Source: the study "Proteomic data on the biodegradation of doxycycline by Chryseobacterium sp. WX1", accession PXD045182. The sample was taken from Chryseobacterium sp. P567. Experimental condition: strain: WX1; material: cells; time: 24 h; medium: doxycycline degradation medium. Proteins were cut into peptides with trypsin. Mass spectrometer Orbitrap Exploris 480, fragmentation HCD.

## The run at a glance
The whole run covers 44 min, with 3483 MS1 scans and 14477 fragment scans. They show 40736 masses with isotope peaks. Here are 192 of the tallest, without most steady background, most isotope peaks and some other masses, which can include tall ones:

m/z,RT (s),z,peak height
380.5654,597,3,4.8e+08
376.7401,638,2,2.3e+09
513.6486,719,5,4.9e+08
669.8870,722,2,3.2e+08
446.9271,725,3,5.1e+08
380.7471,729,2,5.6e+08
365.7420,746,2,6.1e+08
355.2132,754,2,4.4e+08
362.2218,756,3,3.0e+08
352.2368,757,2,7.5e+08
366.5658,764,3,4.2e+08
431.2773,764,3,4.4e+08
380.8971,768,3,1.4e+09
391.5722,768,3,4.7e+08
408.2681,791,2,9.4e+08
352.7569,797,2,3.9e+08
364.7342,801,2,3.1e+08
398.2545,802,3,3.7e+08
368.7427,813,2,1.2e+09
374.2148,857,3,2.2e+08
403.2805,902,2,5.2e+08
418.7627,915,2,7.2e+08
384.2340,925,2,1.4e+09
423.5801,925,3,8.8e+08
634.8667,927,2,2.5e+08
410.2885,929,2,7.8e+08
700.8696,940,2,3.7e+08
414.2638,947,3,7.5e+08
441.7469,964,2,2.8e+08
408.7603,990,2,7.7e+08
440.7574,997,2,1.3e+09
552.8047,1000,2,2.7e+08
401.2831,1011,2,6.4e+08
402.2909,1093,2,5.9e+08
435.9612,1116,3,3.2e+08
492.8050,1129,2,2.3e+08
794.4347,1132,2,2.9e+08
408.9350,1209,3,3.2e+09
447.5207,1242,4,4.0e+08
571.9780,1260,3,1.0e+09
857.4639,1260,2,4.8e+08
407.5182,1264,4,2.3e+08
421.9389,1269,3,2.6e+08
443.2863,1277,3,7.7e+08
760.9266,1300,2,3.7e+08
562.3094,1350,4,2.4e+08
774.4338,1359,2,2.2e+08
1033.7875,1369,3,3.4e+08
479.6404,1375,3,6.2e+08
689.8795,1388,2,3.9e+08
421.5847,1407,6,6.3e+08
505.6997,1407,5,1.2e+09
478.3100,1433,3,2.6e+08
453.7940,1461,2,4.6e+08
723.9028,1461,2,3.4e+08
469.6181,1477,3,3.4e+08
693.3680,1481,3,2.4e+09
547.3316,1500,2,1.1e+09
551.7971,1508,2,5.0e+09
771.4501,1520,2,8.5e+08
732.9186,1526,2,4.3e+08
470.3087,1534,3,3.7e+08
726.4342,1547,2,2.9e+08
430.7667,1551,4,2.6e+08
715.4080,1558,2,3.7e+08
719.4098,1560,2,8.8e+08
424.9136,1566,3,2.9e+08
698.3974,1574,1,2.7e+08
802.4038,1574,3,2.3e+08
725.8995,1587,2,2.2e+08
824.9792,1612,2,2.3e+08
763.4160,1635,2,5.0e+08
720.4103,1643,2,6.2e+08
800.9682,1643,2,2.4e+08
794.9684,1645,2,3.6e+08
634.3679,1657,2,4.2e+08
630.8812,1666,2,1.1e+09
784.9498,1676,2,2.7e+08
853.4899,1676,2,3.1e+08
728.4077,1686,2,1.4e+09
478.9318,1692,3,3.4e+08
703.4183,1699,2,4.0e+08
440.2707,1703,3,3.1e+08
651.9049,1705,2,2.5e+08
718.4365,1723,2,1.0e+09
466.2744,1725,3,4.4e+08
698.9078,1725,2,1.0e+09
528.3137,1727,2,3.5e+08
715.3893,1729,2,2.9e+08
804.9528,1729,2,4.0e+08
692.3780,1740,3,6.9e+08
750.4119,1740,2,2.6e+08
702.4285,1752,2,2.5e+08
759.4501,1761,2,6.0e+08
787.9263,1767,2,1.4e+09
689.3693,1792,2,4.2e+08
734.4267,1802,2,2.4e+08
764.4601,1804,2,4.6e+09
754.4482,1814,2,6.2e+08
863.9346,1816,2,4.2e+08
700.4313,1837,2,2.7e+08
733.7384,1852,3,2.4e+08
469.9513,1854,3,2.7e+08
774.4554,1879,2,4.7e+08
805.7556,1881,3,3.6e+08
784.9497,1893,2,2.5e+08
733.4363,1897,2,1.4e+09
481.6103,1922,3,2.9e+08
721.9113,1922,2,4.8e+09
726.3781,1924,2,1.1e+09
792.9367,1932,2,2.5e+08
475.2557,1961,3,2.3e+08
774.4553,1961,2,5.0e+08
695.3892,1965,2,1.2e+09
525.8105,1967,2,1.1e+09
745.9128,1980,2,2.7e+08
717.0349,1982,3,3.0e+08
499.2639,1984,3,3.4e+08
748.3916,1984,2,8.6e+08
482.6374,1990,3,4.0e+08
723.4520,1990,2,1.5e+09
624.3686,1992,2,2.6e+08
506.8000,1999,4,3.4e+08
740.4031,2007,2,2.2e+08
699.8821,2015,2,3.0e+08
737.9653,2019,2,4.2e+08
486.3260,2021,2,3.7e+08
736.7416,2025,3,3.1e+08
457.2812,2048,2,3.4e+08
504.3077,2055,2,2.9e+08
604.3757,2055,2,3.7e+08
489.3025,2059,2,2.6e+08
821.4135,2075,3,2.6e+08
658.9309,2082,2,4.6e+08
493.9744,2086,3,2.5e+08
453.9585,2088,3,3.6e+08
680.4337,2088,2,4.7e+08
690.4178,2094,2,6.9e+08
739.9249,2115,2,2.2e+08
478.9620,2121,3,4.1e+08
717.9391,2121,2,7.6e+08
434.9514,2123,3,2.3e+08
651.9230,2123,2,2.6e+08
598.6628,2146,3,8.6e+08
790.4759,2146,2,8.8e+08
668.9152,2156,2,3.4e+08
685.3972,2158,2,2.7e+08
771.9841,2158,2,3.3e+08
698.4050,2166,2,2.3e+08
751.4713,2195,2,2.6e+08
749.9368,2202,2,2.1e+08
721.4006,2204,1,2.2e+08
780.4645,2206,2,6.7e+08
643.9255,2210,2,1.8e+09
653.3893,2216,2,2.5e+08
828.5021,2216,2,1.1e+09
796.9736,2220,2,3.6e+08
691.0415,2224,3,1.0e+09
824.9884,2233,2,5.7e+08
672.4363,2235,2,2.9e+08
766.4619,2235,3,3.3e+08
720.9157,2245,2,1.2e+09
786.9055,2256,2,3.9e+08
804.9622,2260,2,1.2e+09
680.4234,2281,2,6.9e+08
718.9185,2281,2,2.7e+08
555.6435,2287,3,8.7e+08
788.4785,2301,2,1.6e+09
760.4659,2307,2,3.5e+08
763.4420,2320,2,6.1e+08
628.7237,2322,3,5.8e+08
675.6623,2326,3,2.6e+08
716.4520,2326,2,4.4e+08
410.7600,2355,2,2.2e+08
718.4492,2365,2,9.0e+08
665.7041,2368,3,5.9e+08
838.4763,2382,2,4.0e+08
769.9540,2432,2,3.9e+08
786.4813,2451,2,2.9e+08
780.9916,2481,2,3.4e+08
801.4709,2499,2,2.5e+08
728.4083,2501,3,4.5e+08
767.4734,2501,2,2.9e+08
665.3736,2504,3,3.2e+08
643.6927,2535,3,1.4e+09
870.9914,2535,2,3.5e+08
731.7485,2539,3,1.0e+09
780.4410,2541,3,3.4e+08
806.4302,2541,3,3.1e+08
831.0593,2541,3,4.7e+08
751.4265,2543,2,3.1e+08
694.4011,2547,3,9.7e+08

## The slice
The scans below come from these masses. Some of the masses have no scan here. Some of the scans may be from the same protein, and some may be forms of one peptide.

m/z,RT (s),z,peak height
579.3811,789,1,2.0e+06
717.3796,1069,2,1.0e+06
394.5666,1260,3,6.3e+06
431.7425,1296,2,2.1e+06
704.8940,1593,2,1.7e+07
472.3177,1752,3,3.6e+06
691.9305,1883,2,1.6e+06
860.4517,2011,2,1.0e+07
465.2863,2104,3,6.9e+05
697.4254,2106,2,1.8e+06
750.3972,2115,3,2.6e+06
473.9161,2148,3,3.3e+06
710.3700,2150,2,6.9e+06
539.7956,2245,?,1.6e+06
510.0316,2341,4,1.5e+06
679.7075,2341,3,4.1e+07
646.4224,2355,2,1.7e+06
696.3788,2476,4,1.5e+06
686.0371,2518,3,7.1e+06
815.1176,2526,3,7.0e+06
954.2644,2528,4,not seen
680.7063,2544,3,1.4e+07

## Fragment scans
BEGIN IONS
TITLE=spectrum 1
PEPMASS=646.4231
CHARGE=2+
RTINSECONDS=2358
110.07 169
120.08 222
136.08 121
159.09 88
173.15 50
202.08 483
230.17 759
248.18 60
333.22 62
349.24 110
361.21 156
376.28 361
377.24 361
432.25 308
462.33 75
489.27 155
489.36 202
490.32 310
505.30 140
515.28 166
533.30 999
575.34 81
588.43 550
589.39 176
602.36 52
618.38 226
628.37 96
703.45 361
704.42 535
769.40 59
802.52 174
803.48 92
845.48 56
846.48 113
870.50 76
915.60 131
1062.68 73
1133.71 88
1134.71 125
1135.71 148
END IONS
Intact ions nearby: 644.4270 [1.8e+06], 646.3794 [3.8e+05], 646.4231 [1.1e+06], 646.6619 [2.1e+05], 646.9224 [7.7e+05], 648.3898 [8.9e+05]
ID: [+229.1629]-FIVN[+0.9840]VLK[+229.1629]
Confidence: 0.99
Other contenders: none in contention
Explained peaks: F immonium 120.08; cleaved tag 230.17; a1 349.24; y1 376.28; b1 377.24; a2 462.33; y2 489.36; b2 490.32; y3 588.43; b3 589.39; y4 703.45; b4 704.42; y5 802.52; b5 803.48; y6 915.60

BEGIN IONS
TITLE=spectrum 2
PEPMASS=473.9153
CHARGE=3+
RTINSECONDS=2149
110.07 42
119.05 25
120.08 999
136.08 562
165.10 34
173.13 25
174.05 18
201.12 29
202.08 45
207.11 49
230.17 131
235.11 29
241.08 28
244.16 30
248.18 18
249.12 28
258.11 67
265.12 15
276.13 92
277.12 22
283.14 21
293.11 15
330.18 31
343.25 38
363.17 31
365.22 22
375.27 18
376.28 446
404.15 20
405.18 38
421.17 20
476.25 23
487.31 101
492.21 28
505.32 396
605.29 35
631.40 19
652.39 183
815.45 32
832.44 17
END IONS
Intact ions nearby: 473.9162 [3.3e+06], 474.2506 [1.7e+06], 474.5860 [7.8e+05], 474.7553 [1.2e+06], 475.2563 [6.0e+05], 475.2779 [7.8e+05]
ID: LSFQEYFEK[+229.1629]
Confidence: 0.99
Other contenders: none in contention
Explained peaks: F immonium 120.08; Y immonium 136.08; a2 173.13; b2 201.12; internal SF-CO 207.11; cleaved tag 230.17; internal SF 235.11; y2-H2O^2 244.16; internal FE-CO 249.12; internal QE 258.11; internal EY-CO 265.12; internal FQ 276.13; internal FE 277.12; internal EY 293.11; b3-H2O 330.18; internal SFQ 363.17; y1 376.28; internal FQE 405.18; internal QEY 421.17; b4 476.25; y2-H2O 487.31; internal SFQE 492.21; y2 505.32; b5 605.29; y3 652.39; y4 815.45

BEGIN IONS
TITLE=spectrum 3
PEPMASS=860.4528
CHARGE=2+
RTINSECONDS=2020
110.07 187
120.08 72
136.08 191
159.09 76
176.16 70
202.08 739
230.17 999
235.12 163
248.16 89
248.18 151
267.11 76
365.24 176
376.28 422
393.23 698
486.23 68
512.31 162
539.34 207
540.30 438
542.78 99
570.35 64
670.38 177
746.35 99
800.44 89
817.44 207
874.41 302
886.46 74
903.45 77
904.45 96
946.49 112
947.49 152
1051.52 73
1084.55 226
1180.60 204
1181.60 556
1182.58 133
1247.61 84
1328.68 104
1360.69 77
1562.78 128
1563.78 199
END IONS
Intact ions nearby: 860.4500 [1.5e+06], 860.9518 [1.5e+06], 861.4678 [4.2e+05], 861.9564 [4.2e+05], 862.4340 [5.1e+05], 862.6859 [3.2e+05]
ID: [+229.1629]-YFPHEFMYK[+229.1629]
Confidence: 0.99
Other contenders: none in contention
Explained peaks: H immonium 110.07; F immonium 120.08; Y immonium 136.08; cleaved tag 230.17; internal PH 235.12; internal HE 267.11; a1 365.24; y1 376.28; b1 393.23; a2 512.31; y2 539.34; b2 540.30; y3 670.38; y4 817.44; b5 903.45; y5 946.49; y7 1180.60

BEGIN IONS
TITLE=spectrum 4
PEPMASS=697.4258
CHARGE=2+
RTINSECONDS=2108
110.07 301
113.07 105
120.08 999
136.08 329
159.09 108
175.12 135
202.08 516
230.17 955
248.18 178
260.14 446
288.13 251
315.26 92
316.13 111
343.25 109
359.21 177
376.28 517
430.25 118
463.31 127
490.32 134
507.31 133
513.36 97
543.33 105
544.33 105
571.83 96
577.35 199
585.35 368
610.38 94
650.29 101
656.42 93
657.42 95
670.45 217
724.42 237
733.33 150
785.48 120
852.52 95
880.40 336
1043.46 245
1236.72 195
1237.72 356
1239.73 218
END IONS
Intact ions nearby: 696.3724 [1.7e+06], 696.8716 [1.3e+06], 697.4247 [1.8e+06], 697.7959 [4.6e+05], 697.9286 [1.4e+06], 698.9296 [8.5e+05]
ID: [+229.1629]-EALLQFSK[+229.1629]
Confidence: 0.99
Other contenders: none in contention
Explained peaks: F immonium 120.08; cleaved tag 230.17; b1 359.21; y1 376.28; b2 430.25; y2 463.31; b3 543.33; y3 610.38; b4 656.42

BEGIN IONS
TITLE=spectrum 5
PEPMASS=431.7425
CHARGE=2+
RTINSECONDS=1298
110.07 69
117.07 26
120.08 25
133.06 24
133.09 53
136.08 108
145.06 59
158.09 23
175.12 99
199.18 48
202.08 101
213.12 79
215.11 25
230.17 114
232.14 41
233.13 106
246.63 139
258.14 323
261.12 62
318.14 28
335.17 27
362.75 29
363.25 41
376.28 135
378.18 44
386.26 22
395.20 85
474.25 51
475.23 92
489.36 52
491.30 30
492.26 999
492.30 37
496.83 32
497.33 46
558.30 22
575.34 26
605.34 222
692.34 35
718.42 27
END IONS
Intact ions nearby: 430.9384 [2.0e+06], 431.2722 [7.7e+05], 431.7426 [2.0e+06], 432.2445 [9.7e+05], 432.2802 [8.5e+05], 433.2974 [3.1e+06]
ID: SGLLPYGR
Confidence: 0.99
Other contenders: none in contention
Explained peaks: a2 117.07; Y immonium 136.08; b2 145.06; y1-NH3 158.09; y1 175.12; y2-NH3 215.11; y2 232.14; internal PY-CO 233.13; y4^2 246.63; b3 258.14; internal PY 261.12; internal PYG 318.14; y3-NH3 378.18; y3 395.20; y4-H2O 474.25; y4-NH3 475.23; y4 492.26; y5 605.34; y6 718.42

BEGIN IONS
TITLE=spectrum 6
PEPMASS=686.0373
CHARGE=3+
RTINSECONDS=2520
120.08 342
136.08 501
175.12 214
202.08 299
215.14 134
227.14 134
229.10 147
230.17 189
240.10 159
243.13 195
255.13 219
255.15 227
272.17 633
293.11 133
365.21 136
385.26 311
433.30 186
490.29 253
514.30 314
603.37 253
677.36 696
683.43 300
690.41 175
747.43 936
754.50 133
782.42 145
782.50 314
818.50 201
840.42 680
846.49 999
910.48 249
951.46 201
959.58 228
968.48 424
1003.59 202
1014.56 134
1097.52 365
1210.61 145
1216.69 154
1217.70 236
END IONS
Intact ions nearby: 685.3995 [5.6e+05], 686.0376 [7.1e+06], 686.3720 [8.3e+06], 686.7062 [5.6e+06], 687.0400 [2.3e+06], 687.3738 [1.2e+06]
ID: [+229.1629]-M[+15.9949]ILSGVLEQYYEIPR
Confidence: 0.99
Other contenders: none in contention
Explained peaks: Y immonium 136.08; y1 175.12; internal LE-CO 215.14; cleaved tag 230.17; internal LE 243.13; y2-NH3 255.15; y2 272.17; internal YE 293.11; y3 385.26; b2 490.29; y4 514.30; b3 603.37; y5 677.36; b5-CH4SO 683.43; b4 690.41; b5 747.43; b6-CH4SO 782.50; a6 818.50; y6 840.42; b6 846.49; y7-NH3 951.46; b7 959.58; y7 968.48; y8 1097.52; y9 1210.61

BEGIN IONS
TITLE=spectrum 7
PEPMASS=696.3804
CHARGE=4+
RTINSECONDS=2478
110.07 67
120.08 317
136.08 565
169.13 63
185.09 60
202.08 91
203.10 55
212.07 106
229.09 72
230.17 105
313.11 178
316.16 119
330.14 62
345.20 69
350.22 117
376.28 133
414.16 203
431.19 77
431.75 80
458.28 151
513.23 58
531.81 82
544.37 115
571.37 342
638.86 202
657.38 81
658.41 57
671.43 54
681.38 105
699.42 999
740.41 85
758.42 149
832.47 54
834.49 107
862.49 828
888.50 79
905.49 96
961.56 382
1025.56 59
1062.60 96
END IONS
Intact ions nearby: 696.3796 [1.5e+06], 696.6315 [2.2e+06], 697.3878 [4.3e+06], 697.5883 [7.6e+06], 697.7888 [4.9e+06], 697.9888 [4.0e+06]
ID: [+229.1629]-VVNN[+0.9840]TFVDPVTDILHTENPAK[+229.1629]
Confidence: 0.50
Other contenders: [+229.1629]-VVN[+0.9840]NTFVDPVTDILHTENPAK[+229.1629], 0.40
Explained peaks, taking the likeliest candidate: H immonium 110.07; F immonium 120.08; cleaved tag 230.17; y1 376.28; y3 544.37; b4 657.38; y4 658.41; b5-H2O 740.41; b5 758.42; y13^2 832.47; y6 888.50; b6 905.49; y7 1025.56

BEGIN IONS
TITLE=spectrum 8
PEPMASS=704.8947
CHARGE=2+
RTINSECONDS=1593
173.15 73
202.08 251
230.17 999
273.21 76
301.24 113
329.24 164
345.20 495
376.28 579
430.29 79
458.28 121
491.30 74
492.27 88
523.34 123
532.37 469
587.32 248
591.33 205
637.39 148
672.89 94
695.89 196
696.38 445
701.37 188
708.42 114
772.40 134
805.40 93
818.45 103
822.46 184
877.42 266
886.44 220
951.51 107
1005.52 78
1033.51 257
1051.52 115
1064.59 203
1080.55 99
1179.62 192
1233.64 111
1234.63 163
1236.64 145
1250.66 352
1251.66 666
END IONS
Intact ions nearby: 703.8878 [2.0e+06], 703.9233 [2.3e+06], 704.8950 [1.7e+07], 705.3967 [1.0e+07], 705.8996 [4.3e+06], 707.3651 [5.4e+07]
ID: [+229.1629]-VFDNGN[+0.9840]GVK[+229.1629]
Confidence: 0.95
Other contenders: none in contention
Explained peaks: cleaved tag 230.17; a1 301.24; b1 329.24; y1 376.28; y3 532.37; b3 591.33; p-H2O^2 695.89; p-NH3^2 696.38; y6 818.45; b6 877.42; a8 1005.52; b8 1033.51; y8 1080.55

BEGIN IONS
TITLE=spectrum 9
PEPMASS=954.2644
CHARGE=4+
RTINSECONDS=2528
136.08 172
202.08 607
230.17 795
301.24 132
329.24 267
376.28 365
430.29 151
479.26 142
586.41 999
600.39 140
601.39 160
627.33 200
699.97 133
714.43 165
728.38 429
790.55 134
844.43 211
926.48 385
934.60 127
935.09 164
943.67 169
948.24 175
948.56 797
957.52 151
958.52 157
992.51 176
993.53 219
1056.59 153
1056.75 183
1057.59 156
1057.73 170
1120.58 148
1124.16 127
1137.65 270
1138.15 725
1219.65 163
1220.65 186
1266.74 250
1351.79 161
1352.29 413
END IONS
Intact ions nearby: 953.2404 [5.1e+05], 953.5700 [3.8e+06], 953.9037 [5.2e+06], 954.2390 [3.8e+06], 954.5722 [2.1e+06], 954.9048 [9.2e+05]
ID: [+229.1629]-TGNLDNLVISDEINAC[+57.0215]TIQIEAEYDGK[+229.1629]K[+229.1629] via the M+3 peak
Confidence: 0.55
Other contenders: none in contention
Explained peaks: Y immonium 136.08; cleaved tag 230.17; y1 376.28; y3 790.55; b6 844.43; b7 957.52; b7+i 958.52; b8 1056.59; b8+i 1057.59; y17^2 1220.65

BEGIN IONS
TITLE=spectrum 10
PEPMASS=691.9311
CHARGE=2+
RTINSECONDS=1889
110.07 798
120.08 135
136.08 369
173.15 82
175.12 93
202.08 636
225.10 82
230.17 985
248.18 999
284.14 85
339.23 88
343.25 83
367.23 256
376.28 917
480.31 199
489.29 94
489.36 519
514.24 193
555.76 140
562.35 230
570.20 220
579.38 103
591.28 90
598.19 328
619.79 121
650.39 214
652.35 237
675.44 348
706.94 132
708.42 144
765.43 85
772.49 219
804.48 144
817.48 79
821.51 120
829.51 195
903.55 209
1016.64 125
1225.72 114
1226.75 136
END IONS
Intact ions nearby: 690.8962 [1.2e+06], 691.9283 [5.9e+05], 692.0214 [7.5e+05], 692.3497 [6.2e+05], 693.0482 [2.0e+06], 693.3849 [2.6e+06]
ID: [+229.1629]-HIVEIWK[+229.1629]
Confidence: 0.99
Other contenders: none in contention
Explained peaks: H immonium 110.07; cleaved tag 230.17; a1 339.23; b1 367.23; y1 376.28; b2 480.31; y2 562.35; b3 579.38; y3 675.44; b4 708.42; y4 804.48; b5 821.51; y5 903.55

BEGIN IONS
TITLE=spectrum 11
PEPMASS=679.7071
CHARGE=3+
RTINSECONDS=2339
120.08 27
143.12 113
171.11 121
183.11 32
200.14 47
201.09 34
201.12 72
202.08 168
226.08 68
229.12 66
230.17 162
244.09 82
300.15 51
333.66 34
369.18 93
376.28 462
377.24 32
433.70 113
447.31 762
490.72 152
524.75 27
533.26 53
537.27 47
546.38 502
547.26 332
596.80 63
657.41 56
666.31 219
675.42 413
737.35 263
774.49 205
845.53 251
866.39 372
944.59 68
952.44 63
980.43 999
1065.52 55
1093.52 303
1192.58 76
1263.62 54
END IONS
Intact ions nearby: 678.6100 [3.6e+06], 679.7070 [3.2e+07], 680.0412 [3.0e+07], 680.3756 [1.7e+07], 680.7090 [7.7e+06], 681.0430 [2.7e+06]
ID: [+229.1629]-FC[+57.0215]EAENIVAVEVAK[+229.1629]
Confidence: 0.99
Other contenders: none in contention
Explained peaks: F immonium 120.08; internal VA-CO 143.12; internal VA 171.11; internal EA 201.09; internal VE-CO 201.12; internal EN-H2O 226.08; internal VE 229.12; cleaved tag 230.17; internal EN 244.09; internal AVE 300.15; y1 376.28; b1 377.24; y2 447.31; b2 537.27; y3 546.38; y4-H2O 657.41; b3 666.31; y4 675.42; b4 737.35; y5 774.49; y6 845.53; b5 866.39; y7 944.59; a6 952.44; b6 980.43; a7 1065.52; b7 1093.52; b8 1192.58; b9 1263.62

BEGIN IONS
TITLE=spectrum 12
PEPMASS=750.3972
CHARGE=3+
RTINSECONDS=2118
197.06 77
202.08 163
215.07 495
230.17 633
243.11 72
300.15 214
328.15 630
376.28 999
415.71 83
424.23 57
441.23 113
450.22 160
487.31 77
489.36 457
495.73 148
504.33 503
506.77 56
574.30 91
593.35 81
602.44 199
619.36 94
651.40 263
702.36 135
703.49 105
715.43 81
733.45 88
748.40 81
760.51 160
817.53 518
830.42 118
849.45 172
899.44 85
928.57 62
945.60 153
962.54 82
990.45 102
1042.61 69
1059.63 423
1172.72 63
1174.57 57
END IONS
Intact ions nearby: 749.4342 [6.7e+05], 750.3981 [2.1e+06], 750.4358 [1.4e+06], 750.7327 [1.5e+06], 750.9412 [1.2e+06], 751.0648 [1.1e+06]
ID: [+229.1629]-ADSAQQC[+57.0215]IALLTENEK[+229.1629]
Confidence: 0.99
Other contenders: none in contention
Explained peaks: cleaved tag 230.17; y1 376.28; y2-H2O 487.31; b4 574.30; y3 619.36; b5 702.36; y4 748.40; b6 830.42; y5 849.45; y6 962.54; b7 990.45; b9 1174.57

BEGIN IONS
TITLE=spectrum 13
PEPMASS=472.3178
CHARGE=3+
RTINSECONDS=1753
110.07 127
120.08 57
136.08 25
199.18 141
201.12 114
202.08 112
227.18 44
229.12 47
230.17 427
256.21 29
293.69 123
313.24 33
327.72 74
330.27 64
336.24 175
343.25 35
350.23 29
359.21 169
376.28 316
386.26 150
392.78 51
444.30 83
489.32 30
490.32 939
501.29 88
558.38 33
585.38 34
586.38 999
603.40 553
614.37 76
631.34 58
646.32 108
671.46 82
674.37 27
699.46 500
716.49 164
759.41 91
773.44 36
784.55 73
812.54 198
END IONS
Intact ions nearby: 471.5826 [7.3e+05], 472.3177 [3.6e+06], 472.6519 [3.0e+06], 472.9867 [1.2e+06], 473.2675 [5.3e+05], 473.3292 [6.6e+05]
ID: IK[+229.1629]DLLINK[+229.1629]
Confidence: 0.98
Other contenders: none in contention
Explained peaks: internal DL-CO 201.12; b2-H2O^2 227.18; internal DL 229.12; cleaved tag 230.17; b3^2 293.69; b4^2 350.23; y1 376.28; y2 490.32; a3 558.38; b3 586.38; y3 603.40; a4 671.46; b4 699.46; y4 716.49; a5 784.55; b5 812.54

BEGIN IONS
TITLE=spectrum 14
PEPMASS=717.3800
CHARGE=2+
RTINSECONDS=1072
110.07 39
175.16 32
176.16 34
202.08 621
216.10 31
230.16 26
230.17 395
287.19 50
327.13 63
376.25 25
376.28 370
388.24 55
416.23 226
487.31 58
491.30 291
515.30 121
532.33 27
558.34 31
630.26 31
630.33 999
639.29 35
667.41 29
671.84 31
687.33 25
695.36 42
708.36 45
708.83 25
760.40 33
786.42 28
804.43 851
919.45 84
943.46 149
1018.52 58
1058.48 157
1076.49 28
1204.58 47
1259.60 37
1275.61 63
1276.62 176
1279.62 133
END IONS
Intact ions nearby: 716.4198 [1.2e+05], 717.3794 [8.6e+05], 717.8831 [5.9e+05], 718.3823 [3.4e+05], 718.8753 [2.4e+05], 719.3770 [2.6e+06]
ID: [+229.1629]-GEVDPTDDK[+229.1629]
Confidence: 0.99
Other contenders: none in contention
Explained peaks: cleaved tag 230.17; b1 287.19; y1 376.28; a2 388.24; b2 416.23; a3 487.31; y2 491.30; b3 515.30; b4 630.33; y5-H2O 786.42; y5 804.43; y6 919.45; b7 943.46; y7 1018.52; b8 1058.48

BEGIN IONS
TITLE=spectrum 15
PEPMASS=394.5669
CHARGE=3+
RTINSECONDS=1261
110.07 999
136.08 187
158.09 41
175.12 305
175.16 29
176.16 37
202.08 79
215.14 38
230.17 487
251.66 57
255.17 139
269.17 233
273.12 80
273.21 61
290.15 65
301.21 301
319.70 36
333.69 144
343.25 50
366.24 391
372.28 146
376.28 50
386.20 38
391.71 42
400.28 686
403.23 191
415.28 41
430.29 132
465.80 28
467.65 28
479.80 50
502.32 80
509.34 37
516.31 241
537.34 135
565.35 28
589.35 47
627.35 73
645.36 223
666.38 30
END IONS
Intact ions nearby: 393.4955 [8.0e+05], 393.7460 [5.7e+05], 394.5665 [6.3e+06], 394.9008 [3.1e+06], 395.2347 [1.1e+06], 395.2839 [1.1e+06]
ID: [+229.1629]-AVHELLDR
Confidence: 0.99
Other contenders: none in contention
Explained peaks: H immonium 110.07; y1-NH3 158.09; y1 175.12; cleaved tag 230.17; b3^2 269.17; y2-NH3 273.12; a1 273.21; y2 290.15; b1 301.21; b4^2 333.69; a2 372.28; y3-NH3 386.20; y6^2 391.71; b2 400.28; y3 403.23; a3 509.34; y4 516.31; b3 537.34; y5-H2O 627.35; y5 645.36; b4 666.38

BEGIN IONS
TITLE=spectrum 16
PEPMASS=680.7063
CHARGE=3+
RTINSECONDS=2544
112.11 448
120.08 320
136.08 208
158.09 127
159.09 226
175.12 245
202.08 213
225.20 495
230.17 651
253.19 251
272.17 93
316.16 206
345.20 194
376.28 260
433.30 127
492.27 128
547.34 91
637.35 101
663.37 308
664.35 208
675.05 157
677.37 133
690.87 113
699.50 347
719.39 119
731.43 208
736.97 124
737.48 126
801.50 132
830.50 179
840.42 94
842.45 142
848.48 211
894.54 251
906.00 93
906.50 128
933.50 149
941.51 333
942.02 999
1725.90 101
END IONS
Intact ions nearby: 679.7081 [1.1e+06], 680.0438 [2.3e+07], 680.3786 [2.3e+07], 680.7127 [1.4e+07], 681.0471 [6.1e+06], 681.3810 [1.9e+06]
Against scan 6, the neutral mass is about 15.99 Da lighter. Shared peaks include that scan's y1, y2, y5 and y6. Moved by the same mass: scan 6's b5 to 731.43, b6 to 830.50.
ID: [+229.1629]-MILSGVLEQYYEIPR
Confidence: 0.90
Other contenders: none in contention
Explained peaks: Y immonium 136.08; y1-NH3 158.09; y1 175.12; cleaved tag 230.17; y2 272.17; y5 677.37; b5 731.43; b6 830.50; y6 840.42

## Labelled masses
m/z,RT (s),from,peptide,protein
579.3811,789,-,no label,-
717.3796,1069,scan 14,[+229.1629]-GEVDPTDDK[+229.1629],OmpA family protein (A0A411DJA8)
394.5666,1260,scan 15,[+229.1629]-AVHELLDR,Phosphoribosylformylglycinamidine synthase (A0A411DIW3)
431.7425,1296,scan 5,SGLLPYGR,Phosphoribosylformylglycinamidine synthase (A0A411DIW3)
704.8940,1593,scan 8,[+229.1629]-VFDNGN[+0.9840]GVK[+229.1629],OmpA family protein (A0A411DJA8)
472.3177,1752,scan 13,IK[+229.1629]DLLINK[+229.1629],Phosphoribosylformylglycinamidine synthase (A0A411DIW3)
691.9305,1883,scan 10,[+229.1629]-HIVEIWK[+229.1629],Deoxyhypusine synthase (A0A411DKD4)
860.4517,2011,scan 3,[+229.1629]-YFPHEFMYK[+229.1629],Deoxyhypusine synthase (A0A411DKD4)
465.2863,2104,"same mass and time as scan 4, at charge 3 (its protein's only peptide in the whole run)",[+229.1629]-EALLQFSK[+229.1629],kdsB (rests on one peptide)
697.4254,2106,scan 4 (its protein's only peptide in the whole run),[+229.1629]-EALLQFSK[+229.1629],kdsB (rests on one peptide)
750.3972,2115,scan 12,[+229.1629]-ADSAQQC[+57.0215]IALLTENEK[+229.1629],Phosphoribosylformylglycinamidine synthase (A0A411DIW3)
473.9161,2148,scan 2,LSFQEYFEK[+229.1629],Phosphoribosylformylglycinamidine synthase (A0A411DIW3)
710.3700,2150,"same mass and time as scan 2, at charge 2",LSFQEYFEK[+229.1629],Phosphoribosylformylglycinamidine synthase (A0A411DIW3)
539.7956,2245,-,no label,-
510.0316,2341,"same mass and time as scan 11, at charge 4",[+229.1629]-FC[+57.0215]EAENIVAVEVAK[+229.1629],Phosphoribosylformylglycinamidine synthase (A0A411DIW3)
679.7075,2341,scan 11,[+229.1629]-FC[+57.0215]EAENIVAVEVAK[+229.1629],Phosphoribosylformylglycinamidine synthase (A0A411DIW3)
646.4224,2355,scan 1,[+229.1629]-FIVN[+0.9840]VLK[+229.1629],Phosphoribosylformylglycinamidine synthase (A0A411DIW3)
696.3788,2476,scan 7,[+229.1629]-VVNN[+0.9840]TFVDPVTDILHTENPAK[+229.1629] (site uncertain),Phosphoribosylformylglycinamidine synthase (A0A411DIW3)
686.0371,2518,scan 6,[+229.1629]-M[+15.9949]ILSGVLEQYYEIPR,Deoxyhypusine synthase (A0A411DKD4)
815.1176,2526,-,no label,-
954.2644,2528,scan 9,[+229.1629]-TGNLDNLVISDEINAC[+57.0215]TIQIEAEYDGK[+229.1629]K[+229.1629] via the M+3 peak (uncertain),"Phosphoribosylformylglycinamidine synthase (A0A411DIW3), if the peptide is right"
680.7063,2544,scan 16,[+229.1629]-MILSGVLEQYYEIPR,Deoxyhypusine synthase (A0A411DKD4)

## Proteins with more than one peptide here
- Scans 1, 2, 5, 7, 11, 12, 13 and 15: 8 peptides of Phosphoribosylformylglycinamidine synthase (EU348_03130, A0A411DIW3, Chryseobacterium indologenes). These scans cover residues 55-75, 92-107, 129-136, 558-571, 728-736, 1045-1051, 1058-1065 and 1082-1089 of its 1231 residues. Scan 9 may belong here too.
- Scans 3, 6, 10 and 16: 3 peptides of Deoxyhypusine synthase (EU348_06370, A0A411DKD4, Chryseobacterium indologenes). These scans cover residues 129-135 and 144-167 of its 324 residues.
- Scans 8 and 14: 2 peptides of OmpA family protein (EU348_04355, A0A411DJA8, Chryseobacterium indologenes). These scans cover residues 298-306 and 399-407 of its 886 residues.